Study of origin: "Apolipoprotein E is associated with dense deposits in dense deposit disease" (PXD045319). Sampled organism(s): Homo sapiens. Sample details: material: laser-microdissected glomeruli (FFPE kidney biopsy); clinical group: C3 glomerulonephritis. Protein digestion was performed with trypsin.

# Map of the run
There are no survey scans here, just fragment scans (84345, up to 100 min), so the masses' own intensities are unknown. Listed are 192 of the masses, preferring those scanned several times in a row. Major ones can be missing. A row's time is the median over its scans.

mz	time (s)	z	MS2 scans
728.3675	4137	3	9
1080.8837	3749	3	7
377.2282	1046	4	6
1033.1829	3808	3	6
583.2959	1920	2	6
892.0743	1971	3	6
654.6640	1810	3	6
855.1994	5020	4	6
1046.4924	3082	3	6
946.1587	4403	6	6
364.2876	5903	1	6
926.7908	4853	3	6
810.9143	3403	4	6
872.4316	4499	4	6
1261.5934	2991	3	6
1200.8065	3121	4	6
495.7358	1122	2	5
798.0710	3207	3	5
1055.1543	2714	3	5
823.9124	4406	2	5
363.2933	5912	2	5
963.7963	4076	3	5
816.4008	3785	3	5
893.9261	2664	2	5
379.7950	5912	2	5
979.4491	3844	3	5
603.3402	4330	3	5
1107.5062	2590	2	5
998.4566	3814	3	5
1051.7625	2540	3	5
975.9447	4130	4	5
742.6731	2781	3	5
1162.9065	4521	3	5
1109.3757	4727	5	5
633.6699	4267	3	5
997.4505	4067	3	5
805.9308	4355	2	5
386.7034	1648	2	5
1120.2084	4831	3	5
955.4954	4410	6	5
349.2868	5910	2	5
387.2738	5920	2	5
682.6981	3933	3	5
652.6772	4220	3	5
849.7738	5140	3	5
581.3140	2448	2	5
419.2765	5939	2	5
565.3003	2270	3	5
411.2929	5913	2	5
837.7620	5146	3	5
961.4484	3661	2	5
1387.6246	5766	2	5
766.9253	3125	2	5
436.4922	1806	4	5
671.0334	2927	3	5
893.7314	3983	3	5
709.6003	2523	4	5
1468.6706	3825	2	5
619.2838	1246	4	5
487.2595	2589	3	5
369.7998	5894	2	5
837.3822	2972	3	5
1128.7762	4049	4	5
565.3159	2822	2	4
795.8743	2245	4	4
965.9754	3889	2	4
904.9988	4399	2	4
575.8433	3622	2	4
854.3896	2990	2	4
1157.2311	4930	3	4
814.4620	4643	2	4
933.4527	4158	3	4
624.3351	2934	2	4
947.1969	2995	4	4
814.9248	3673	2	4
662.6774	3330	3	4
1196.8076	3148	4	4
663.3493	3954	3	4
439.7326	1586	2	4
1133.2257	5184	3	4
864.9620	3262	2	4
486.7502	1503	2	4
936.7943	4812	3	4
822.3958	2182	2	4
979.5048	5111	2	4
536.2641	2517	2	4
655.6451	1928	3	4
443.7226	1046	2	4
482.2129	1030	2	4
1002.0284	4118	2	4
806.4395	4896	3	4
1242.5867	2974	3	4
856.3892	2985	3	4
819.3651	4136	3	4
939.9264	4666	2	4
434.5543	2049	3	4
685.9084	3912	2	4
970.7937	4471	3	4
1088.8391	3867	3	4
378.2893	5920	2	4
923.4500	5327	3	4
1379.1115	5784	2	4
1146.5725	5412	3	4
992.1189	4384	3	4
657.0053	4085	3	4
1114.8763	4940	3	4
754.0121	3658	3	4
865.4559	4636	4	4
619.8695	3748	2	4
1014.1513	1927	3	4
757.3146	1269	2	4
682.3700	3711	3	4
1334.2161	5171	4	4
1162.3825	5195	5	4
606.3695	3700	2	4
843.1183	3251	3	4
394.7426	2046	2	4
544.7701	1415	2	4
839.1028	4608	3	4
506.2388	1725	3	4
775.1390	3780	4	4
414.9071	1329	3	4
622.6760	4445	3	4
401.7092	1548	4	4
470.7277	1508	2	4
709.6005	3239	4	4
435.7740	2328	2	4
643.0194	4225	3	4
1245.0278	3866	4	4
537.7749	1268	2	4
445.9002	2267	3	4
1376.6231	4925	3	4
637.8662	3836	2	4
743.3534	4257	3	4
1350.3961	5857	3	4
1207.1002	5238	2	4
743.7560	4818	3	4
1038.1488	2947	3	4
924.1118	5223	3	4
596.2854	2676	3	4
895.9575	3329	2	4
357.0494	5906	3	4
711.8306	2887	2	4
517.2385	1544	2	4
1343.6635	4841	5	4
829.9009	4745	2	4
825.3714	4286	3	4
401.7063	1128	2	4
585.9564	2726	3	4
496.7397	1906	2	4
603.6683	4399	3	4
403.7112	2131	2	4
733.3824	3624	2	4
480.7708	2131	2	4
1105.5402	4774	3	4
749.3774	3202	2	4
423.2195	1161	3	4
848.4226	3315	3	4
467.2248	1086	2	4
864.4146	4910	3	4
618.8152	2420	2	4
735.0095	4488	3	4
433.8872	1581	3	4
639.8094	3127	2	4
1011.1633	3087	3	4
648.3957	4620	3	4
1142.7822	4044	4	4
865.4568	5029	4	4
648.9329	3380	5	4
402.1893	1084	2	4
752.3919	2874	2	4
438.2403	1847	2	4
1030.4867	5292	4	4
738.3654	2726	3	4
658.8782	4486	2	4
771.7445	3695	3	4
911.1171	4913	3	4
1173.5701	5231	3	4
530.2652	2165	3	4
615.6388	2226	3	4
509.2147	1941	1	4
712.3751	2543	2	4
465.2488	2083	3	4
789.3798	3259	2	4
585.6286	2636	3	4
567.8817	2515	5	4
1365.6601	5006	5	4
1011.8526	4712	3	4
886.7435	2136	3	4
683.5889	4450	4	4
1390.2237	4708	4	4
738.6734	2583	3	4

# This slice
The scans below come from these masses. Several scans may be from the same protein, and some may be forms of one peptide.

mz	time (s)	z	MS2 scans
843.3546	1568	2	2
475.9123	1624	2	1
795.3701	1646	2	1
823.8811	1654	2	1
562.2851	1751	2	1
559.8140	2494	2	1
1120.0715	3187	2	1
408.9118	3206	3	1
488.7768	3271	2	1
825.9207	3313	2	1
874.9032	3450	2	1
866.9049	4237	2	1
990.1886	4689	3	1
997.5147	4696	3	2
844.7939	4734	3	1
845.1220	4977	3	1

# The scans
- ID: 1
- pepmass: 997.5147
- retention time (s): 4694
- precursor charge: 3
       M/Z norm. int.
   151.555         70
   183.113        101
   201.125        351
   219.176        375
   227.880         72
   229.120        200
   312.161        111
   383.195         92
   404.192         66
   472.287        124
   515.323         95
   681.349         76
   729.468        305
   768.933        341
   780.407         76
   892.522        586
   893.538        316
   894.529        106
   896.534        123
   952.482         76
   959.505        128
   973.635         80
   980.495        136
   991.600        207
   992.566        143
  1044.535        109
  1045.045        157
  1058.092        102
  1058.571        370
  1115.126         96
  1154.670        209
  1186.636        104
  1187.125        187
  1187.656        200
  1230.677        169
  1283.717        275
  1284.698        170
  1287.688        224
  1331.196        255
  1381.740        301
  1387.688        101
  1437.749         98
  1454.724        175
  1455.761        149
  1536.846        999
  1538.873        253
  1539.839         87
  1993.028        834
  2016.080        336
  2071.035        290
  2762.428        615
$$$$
Annotated peaks: none made
ID: unassigned

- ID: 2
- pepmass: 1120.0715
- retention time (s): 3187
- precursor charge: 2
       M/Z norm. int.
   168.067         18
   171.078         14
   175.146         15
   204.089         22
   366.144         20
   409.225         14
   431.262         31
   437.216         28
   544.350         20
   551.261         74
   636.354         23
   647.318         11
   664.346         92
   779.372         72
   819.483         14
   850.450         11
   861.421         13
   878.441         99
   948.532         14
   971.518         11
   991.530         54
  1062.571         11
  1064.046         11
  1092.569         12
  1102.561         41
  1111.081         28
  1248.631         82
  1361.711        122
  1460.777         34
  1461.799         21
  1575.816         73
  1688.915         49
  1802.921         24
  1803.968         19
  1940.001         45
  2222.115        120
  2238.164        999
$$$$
Annotated peaks: 779.372: y6, 1092.569: y9 +LSL, 1688.915: y15, 551.261: b5, 1460.777: b14, 1803.968: b17 +LTE, 1111.081: precursor-H2O 2+
ID: GSSYREGLTPVLSLLTEC[Propionamide]SR (doubtful)
Protein: Chaperone Ric-8B (RIC8B, Q9NVN3), if the peptide is right

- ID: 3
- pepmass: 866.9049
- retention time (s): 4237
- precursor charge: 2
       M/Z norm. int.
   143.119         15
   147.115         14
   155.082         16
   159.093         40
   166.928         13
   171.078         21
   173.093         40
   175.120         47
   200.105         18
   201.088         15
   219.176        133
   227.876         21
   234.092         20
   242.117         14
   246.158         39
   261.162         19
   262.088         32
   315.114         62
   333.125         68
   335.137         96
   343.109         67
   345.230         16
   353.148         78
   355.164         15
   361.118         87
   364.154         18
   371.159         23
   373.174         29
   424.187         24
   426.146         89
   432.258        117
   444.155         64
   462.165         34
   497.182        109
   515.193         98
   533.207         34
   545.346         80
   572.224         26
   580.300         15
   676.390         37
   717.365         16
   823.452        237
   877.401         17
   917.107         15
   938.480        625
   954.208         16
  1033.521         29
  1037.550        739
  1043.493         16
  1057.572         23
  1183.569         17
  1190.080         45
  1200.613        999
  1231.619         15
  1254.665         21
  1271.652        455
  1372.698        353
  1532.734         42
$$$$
Annotated peaks: 175.120: y1 +R, 246.158: y2 +A, 345.230: y3 +V, 432.258: y4 +S, 545.346: y5 +I, 676.390: y6 +M, 823.452: y7 +F, 938.480: y8 +D, 1037.550: y9 +V, 1200.613: y10 +Y, 1271.652: y11 +A, 1372.698: y12 +T, 1532.734: y13 +C[Carbamidomethyl], 201.088: b2 +EA, 361.118: b3 +C[Carbamidomethyl], 462.165: b4 +T, 533.207: b5 +A, 343.109: b3-H2O, 444.155: b4-H2O, 515.193: b5-H2O, 173.093: a2, 333.125: a3, 234.092: internal C[Carbamidomethyl]T-CO, 262.088: internal C[Carbamidomethyl]T
ID: EAC[Carbamidomethyl]TAYVDFMISVAR (confident)
Protein: Neprilysin (MME, P08473)

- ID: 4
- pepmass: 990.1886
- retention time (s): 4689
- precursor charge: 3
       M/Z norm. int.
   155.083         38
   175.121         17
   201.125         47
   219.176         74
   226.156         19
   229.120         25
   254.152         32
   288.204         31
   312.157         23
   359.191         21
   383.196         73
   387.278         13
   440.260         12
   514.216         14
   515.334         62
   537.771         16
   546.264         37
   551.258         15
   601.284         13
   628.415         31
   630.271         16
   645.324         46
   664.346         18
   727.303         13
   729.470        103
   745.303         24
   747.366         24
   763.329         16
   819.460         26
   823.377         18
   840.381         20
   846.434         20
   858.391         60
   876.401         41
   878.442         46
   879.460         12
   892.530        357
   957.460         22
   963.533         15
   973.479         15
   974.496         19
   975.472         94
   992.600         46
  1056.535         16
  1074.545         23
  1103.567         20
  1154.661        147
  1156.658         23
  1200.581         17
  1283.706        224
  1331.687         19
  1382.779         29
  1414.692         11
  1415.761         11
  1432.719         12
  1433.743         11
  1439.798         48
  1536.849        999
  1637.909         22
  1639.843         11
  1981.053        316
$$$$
Annotated peaks: 175.121: y1 +R, 288.204: y2 +L, 387.278: y3 +V, 515.334: y4 +Q, 628.415: y5 +I, 729.470: y6 +T, 892.530: y7 +Y, 1154.661: y9 +YV, 1283.706: y10 +E, 1382.779: y11 +V, 1439.798: y12 +G, 1536.849: y13 +P, 1637.909: y14 +T, 819.460: y14 2+, 229.120: b2 +EV, 763.329: b8, 876.401: b9 +I, 975.472: b10 +V, 1074.545: b11 +V, 1331.687: b14 +SGL, 1432.719: b15 +T, 312.157: b3-H2O, 514.216: b5-H2O, 745.303: b8-H2O, 858.391: b9-H2O, 957.460: b10-H2O, 1056.535: b11-H2O, 1200.581: b13-H2O, 1414.692: b15-H2O, 201.125: a2, 155.083: internal PG, 254.152: internal PGV, 383.196: internal PGVE, 546.264: internal PGVEY
ID: EVTSDSGSIVVSGLTPGVEYVYTIQVLR (confident)
Protein: Fibronectin (FN1, P02751)

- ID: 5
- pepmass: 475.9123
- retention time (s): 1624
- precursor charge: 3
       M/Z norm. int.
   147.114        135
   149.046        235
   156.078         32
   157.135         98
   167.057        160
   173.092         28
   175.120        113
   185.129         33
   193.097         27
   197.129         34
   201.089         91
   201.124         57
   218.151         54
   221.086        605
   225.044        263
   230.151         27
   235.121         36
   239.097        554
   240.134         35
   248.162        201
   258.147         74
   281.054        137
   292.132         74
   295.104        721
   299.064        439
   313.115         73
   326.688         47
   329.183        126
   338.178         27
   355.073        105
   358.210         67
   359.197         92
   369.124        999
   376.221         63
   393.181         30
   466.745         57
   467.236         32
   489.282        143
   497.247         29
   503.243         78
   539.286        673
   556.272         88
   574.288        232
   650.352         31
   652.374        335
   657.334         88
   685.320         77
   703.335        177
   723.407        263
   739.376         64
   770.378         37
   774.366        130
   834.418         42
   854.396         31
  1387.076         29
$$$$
Annotated peaks: 147.114: y1 +K, 248.162: y2 +T, 376.221: y3 +Q, 539.286: y4 +Y, 652.374: y5 +L, 326.688: y5 2+, 723.407: y6 +A, 503.243: b5, 574.288: b6 +A, 703.335: b7 +E, 774.366: b8 +A, 230.151: y2-H2O, 358.210: y3-H2O, 359.197: y3-NH3, 556.272: b6-H2O, 685.320: b7-H2O, 329.183: internal KAE, 393.181: internal YQT
ID: SSKAEAEALYQTK (confident)
Protein: Keratin, type II cytoskeletal 78 (KRT78, Q8N1N4) (or a close relative), a common contaminant

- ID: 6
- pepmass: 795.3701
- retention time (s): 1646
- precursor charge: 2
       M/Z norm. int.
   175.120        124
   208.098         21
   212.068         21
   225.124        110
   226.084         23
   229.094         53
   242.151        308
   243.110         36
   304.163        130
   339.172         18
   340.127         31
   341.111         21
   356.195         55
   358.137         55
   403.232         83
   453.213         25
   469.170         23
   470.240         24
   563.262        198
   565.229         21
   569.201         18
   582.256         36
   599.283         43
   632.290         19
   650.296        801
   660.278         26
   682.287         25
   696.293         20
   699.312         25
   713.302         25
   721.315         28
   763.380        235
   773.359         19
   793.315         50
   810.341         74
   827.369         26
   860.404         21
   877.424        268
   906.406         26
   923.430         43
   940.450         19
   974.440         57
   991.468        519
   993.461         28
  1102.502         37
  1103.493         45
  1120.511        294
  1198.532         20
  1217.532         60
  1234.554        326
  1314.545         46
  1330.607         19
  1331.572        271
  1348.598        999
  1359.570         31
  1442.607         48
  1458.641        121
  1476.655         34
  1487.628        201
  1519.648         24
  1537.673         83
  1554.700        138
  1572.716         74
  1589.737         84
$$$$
Annotated peaks: 175.120: y1 +R, 304.163: y2 +E, 403.232: y3 +V, 563.262: y4 +C[Carbamidomethyl], 650.296: y5 +S, 763.380: y6 +I, 877.424: y7 +N, 991.468: y8 +N, 1120.511: y9 +E, 1234.554: y10 +N, 1348.598: y11 +N, 1476.655: y12 +Q, 242.151: b2 +LQ, 356.195: b3 +N, 470.240: b4 +N, 599.283: b5 +E, 827.369: b7 +NN, 940.450: b8 +I, 632.290: y5-H2O, 860.404: y7-NH3, 974.440: y8-NH3, 1102.502: y9-H2O, 1103.493: y9-NH3, 1217.532: y10-NH3, 1331.572: y11-NH3, 1458.641: y12-H2O, 225.124: b2-NH3, 339.172: b3-NH3, 453.213: b4-NH3, 582.256: b5-NH3, 696.293: b6-NH3, 810.341: b7-NH3, 923.430: b8-NH3, 1589.737: precursor, 229.094: internal NN, 243.110: internal QN, 340.127: internal NNE-H2O, 358.137: internal NNE
ID: LQNNENNISC[Carbamidomethyl]VER (confident)
Protein: Complement factor H-related protein 1 (CFHR1, Q03591) (or a close relative)

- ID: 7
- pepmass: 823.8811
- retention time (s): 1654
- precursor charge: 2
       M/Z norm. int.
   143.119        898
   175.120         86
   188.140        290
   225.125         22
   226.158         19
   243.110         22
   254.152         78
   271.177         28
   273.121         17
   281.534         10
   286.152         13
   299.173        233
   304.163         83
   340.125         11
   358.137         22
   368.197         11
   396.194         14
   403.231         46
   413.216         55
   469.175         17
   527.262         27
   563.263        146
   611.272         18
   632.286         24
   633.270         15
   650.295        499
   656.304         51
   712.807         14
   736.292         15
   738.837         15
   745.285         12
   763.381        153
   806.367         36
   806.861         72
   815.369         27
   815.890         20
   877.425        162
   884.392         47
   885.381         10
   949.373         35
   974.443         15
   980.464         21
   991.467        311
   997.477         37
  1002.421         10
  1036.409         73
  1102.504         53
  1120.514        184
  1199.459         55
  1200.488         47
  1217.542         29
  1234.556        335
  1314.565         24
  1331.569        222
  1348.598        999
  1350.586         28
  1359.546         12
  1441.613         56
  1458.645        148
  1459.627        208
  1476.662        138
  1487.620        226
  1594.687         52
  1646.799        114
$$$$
Compared with scan 6, the neutral mass is about 57.02 Da heavier. Shared peaks include scan 6's y5, y6, y7, y8, y9, y10, y11 and y12. Shifted by that mass: that scan's b2 to 299.173, b3 to 413.216, b4 to 527.262, b5 to 656.304, b7 to 884.392.
Annotated peaks: 175.120: y1 +R, 304.163: y2 +E, 403.231: y3 +V, 563.263: y4 +C[Carbamidomethyl], 650.295: y5 +S, 763.381: y6 +I, 877.425: y7 +N, 991.467: y8 +N, 1120.514: y9 +E, 1234.556: y10 +N, 1348.598: y11 +N, 1476.662: y12 +Q, 738.837: y12 2+, 299.173: b2 +[Carbamidomethyl]-LQ, 413.216: b3 +N, 527.262: b4 +N, 656.304: b5 +E, 884.392: b7 +NN, 997.477: b8 +I, 286.152: y2-H2O, 632.286: y5-H2O, 633.270: y5-NH3, 974.443: y8-NH3, 1102.504: y9-H2O, 1331.569: y11-NH3, 1458.645: y12-H2O, 1459.627: y12-NH3, 396.194: b3-NH3, 143.119: a1, 271.177: a2, 815.369: precursor-NH3 2+, 243.110: internal QN, 340.125: internal NNE-H2O, 358.137: internal NNE
ID: [Carbamidomethyl]-LQNNENNISC[Carbamidomethyl]VER (fairly confident)
Protein: Complement factor H-related protein 1 (CFHR1, Q03591) (or a close relative)

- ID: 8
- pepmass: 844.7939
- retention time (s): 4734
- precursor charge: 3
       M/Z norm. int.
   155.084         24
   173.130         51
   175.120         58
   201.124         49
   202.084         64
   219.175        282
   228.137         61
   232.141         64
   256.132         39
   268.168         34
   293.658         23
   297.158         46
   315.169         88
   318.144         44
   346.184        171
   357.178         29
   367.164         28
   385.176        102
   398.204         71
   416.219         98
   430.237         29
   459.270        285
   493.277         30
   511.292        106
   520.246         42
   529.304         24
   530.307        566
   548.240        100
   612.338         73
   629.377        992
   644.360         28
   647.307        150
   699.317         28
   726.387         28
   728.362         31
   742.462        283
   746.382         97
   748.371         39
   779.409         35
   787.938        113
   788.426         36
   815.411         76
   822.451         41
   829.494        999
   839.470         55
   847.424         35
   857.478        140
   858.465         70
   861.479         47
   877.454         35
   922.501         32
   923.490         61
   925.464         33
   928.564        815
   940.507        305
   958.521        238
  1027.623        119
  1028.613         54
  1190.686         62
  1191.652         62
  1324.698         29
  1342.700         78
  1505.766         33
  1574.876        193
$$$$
Annotated peaks: 175.120: y1 +R, 232.141: y2 +G, 346.184: y3 +N, 459.270: y4 +L, 530.307: y5 +A, 629.377: y6 +V, 742.462: y7 +I, 829.494: y8 +S, 928.564: y9 +V, 1027.623: y10 +V, 1190.686: y11 +Y, 1574.876: y15, 787.938: y15 2+, 202.084: b2 +NS, 315.169: b3 +I, 416.219: b4 +T, 529.304: b5 +L, 857.478: b8 +TNL, 958.521: b9 +T, 1342.700: b13, 1505.766: b14 +Y, 779.409: y15-NH3 2+, 297.158: b3-H2O, 398.204: b4-H2O, 511.292: b5-H2O, 612.338: b6-H2O, 726.387: b7-H2O, 839.470: b8-H2O, 940.507: b9-H2O, 1324.698: b13-H2O, 155.084: internal PG, 173.130: internal SI-CO, 201.124: internal SI, 228.137: internal NL, 256.132: internal TPG, 357.178: internal TPGT, 385.176: internal PGTE, 548.240: internal PGTEY, 647.307: internal PGTEYV
ID: NSITLTNLTPGTEYVVSIVALNGR (confident)
Protein: Fibronectin (FN1, P02751)

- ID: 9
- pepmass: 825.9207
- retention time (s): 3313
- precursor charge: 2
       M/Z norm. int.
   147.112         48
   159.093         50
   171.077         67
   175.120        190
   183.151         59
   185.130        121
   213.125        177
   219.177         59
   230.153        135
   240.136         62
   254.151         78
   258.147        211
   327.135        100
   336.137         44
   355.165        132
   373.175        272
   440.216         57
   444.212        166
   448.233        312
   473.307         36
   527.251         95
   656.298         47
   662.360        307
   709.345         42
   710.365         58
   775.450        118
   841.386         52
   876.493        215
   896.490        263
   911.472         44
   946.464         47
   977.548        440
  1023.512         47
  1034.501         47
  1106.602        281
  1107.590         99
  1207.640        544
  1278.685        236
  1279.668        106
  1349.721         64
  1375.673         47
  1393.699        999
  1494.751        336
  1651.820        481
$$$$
Annotated peaks: 175.120: y1 +R, 448.233: y3 +SW, 662.360: y5 +TI, 775.450: y6 +I, 876.493: y7 +T, 977.548: y8 +T, 1106.602: y9 +E, 1207.640: y10 +T, 1278.685: y11 +A, 1393.699: y12 +D, 1494.751: y13 +T, 258.147: b2 +[Carbamidomethyl]-VT, 373.175: b3 +D, 444.212: b4 +A, 240.136: b2-H2O, 355.165: b3-H2O, 527.251: b5-H2O, 656.298: b6-H2O, 230.153: a2, 159.093: immonium W
ID: [Carbamidomethyl]-VTDATETTITISWR (leaning)
Protein: Fibronectin (FN1, P02751), if the peptide is right

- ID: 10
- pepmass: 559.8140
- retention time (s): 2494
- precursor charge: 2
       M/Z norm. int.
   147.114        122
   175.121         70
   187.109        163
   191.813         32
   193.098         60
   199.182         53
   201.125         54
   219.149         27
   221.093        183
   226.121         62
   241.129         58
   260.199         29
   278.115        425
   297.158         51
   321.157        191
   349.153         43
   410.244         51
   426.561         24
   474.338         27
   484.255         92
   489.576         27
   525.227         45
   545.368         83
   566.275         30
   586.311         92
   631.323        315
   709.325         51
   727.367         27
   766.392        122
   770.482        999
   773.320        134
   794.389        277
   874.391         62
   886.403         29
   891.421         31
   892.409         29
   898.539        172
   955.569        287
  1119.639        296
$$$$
Annotated peaks: 147.114: y1 +K, 260.199: y2 +L, 474.338: y4 +LT, 545.368: y5 +A, 770.482: y7 +PQ, 898.539: y9 +GA, 955.569: y10 +G, 221.093: b2 +YG, 278.115: b3 +G, 349.153: b4 +A, 193.098: a2, 321.157: a4, 226.121: internal PQ, 297.158: internal APQ, 410.244: internal PQAL
ID: YGGAPQALTLK (confident)
Protein: AP-2 complex subunit alpha-1 (AP2A1, O95782)

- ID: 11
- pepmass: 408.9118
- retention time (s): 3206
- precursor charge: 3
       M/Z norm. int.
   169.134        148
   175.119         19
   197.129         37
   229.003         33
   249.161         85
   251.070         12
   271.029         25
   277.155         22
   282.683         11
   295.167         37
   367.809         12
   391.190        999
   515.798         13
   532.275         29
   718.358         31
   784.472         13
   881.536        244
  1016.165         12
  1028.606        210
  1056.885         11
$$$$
Annotated peaks: none made
ID: unassigned

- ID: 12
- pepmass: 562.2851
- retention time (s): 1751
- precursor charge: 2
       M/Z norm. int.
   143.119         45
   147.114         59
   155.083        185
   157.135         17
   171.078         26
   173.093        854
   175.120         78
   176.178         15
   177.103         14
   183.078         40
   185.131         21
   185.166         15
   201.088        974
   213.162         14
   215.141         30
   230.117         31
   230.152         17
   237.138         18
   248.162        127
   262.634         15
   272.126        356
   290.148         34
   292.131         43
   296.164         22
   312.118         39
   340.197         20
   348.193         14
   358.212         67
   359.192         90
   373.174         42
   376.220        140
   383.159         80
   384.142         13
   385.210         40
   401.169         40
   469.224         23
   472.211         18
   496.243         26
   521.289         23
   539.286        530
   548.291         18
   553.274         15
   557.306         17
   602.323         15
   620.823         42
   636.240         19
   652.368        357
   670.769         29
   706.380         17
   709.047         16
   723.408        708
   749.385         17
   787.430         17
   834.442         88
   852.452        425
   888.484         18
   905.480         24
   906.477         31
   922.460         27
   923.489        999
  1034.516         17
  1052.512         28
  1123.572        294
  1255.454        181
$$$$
Against scan 5, the neutral mass is about 302.16 Da lighter. The peaks in common include that scan's y1, y2, y3, y4, y5 and y6. Shifted by that mass: that scan's b5 to 201.088 (b2 here), b6 to 272.126 (b3 here), b7 to 401.169 (b4 here), b8 to 472.211 (b5 here).
Annotated peaks: 147.114: y1 +K, 248.162: y2 +T, 376.220: y3 +Q, 539.286: y4 +Y, 652.368: y5 +L, 723.408: y6 +A, 852.452: y7 +E, 923.489: y8 +A, 201.088: b2 +AE, 272.126: b3 +A, 401.169: b4 +E, 472.211: b5 +A, 230.152: y2-H2O, 358.212: y3-H2O, 359.192: y3-NH3, 706.380: y6-NH3, 834.442: y7-H2O, 905.480: y8-H2O, 1034.516: y9-H2O, 183.078: b2-H2O, 383.159: b4-H2O, 173.093: a2, 373.174: a4, 1123.572: precursor, 157.135: internal AL-CO, 185.131: internal AL, 230.117: internal QT, 292.131: internal YQ, 348.193: internal ALY, 385.210: internal AEAL
ID: AEAEALYQTK (confident)
Protein: Keratin, type II cytoskeletal 78 (KRT78, Q8N1N4) (or a close relative), a common contaminant

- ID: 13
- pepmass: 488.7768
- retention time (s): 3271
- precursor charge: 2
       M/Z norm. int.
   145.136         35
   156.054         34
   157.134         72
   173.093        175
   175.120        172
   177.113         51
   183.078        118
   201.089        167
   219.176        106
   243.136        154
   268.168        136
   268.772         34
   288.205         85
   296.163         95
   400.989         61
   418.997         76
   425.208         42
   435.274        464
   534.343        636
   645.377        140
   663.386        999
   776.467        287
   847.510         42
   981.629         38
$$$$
Annotated peaks: 175.120: y1 +R, 288.205: y2 +I, 435.274: y3 +F, 534.343: y4 +V, 663.386: y5 +E, 776.467: y6 +I, 847.510: y7 +A, 201.089: b2 +EA, 645.377: y5-H2O, 183.078: b2-H2O, 296.163: b3-H2O, 425.208: b4-H2O, 173.093: a2, 243.136: internal IE
ID: EAIEVFIR (confident)
Protein: Guanylate-binding protein 1 (GBP1, P32455)

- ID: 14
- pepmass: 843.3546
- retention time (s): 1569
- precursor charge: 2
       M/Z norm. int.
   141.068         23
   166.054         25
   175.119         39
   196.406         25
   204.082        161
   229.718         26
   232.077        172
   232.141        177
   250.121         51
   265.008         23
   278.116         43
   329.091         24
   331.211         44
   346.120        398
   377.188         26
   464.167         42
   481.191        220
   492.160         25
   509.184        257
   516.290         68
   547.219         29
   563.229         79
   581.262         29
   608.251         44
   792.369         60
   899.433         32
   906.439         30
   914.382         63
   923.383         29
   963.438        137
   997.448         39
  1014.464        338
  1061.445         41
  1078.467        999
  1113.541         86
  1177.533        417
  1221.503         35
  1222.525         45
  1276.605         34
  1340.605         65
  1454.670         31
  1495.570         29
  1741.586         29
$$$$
Annotated peaks: 175.119: y1 +R, 232.141: y2 +G, 331.211: y3 +V, 516.290: y5 +NA, 792.369: y7 +M[Oxidation]E, 963.438: y9 +GN, 1078.467: y10 +N[Deamidated], 1177.533: y11 +V, 1340.605: y12 +Y, 232.077: b2 +C[Carbamidomethyl]A, 346.120: b3 +N, 509.184: b4 +Y, 608.251: b5 +V, 899.433: y9-CH4SO, 1014.464: y10-CH4SO, 1061.445: y10-NH3, 1113.541: y11-CH4SO, 1276.605: y12-CH4SO, 329.091: b3-NH3, 492.160: b4-NH3, 204.082: a2, 481.191: a4, 250.121: internal NY-CO, 278.116: internal NY
ID: C[Carbamidomethyl]ANYVN[Deamidated]GNM[Oxidation]ENAVGR (confident)
Protein: Neprilysin (MME, P08473)

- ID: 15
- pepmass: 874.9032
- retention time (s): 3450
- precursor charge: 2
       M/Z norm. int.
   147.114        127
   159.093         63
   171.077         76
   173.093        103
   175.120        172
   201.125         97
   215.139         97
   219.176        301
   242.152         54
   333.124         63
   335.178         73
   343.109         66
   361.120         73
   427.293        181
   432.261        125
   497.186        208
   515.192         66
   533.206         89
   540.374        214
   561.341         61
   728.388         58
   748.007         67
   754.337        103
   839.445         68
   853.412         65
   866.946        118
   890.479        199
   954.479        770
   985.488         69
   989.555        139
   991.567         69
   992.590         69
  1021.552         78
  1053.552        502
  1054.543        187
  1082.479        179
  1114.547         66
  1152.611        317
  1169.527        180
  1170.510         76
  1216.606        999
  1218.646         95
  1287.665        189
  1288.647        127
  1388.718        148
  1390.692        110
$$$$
Against scan 3, this peptide measures about 16.00 Da heavier. Shared peaks include that scan's b3, b5, y1 and y4. Shifted by that mass: that scan's y7 to 839.445, y8 to 954.479, y9 to 1053.552, y10 to 1216.606, y11 to 1287.665.
Annotated peaks: 175.120: y1 +R, 432.261: y4 +SVA, 839.445: y7 +FM[Oxidation]I, 954.479: y8 +D, 1053.552: y9 +V, 1216.606: y10 +Y, 1287.665: y11 +A, 1388.718: y12 +T, 361.120: b3 +EAC[Carbamidomethyl], 533.206: b5 +TA, 890.479: y8-CH4SO, 989.555: y9-CH4SO, 1152.611: y10-CH4SO, 343.109: b3-H2O, 515.192: b5-H2O, 173.093: a2, 333.124: a3, 201.125: internal IS
ID: EAC[Carbamidomethyl]TAYVDFM[Oxidation]ISVAR (confident)
Protein: Neprilysin (MME, P08473)

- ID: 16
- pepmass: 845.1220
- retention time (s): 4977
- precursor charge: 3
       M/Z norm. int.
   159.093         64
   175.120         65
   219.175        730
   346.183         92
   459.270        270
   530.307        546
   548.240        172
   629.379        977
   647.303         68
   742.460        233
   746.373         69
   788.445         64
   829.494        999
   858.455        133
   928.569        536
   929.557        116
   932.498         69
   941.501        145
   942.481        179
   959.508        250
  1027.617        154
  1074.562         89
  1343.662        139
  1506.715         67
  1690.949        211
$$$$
Compared with scan 8, the neutral mass is about 0.98 Da heavier. The peaks in common include scan 8's y3, y4, y5, y6, y7, y8, y9 and y10. Shifted by that mass: scan 8's b8 to 858.455, b9 to 959.508, b13 to 1343.662.
Annotated peaks: 175.120: y1 +R, 346.183: y3 +NG, 459.270: y4 +L, 530.307: y5 +A, 629.379: y6 +V, 742.460: y7 +I, 829.494: y8 +S, 928.569: y9 +V, 1027.617: y10 +V, 858.455: b8, 959.508: b9 +T, 1343.662: b13, 1506.715: b14 +Y, 941.501: b9-H2O, 942.481: b9-NH3, 548.240: internal PGTEY, 647.303: internal PGTEYV
ID: N[Deamidated]SITLTNLTPGTEYVVSIVALNGR (tentative) / NSITLTN[Deamidated]LTPGTEYVVSIVALNGR (doubtful)
Protein: Fibronectin (FN1, P02751)

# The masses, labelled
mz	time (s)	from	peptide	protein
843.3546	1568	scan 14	C[Carbamidomethyl]ANYVN[Deamidated]GNM[Oxidation]ENAVGR	MME
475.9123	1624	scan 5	SSKAEAEALYQTK	KRT78 (or a close relative), a contaminant
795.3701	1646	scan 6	LQNNENNISC[Carbamidomethyl]VER	CFHR1 (or a close relative)
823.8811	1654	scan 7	[Carbamidomethyl]-LQNNENNISC[Carbamidomethyl]VER	CFHR1 (or a close relative)
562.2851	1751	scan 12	AEAEALYQTK	KRT78 (or a close relative), a contaminant
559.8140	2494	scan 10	YGGAPQALTLK	AP2A1
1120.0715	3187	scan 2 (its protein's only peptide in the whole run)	GSSYREGLTPVLSLLTEC[Propionamide]SR (only a guess)	RIC8B, if the peptide is right (rests on one peptide)
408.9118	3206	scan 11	unknown	-
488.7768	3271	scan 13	EAIEVFIR	GBP1
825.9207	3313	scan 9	[Carbamidomethyl]-VTDATETTITISWR (uncertain)	FN1, if the peptide is right
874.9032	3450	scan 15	EAC[Carbamidomethyl]TAYVDFM[Oxidation]ISVAR	MME
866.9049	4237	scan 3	EAC[Carbamidomethyl]TAYVDFMISVAR	MME
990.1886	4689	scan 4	EVTSDSGSIVVSGLTPGVEYVYTIQVLR	FN1
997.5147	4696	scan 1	unknown	-
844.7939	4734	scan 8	NSITLTNLTPGTEYVVSIVALNGR	FN1
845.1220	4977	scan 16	N[Deamidated]SITLTNLTPGTEYVVSIVALNGR (site uncertain)	FN1

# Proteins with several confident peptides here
- Scans 3, 14 and 15: 2 peptides of Neprilysin (MME, P08473). These scans cover residues 240-254 and 411-425 of its 750 residues.
- Scans 4, 8 and 16: 2 peptides of Fibronectin (FN1, P02751). These scans cover residues 1130-1157 and 1502-1525 of its 2477 residues. Scan 9 may belong here too.
- Scans 5 and 12: 2 peptides of Keratin, type II cytoskeletal 78 (KRT78, Q8N1N4), a common contaminant. These scans cover residues 295-307 of its 520 residues. 1 of the peptides could also come from a close relative.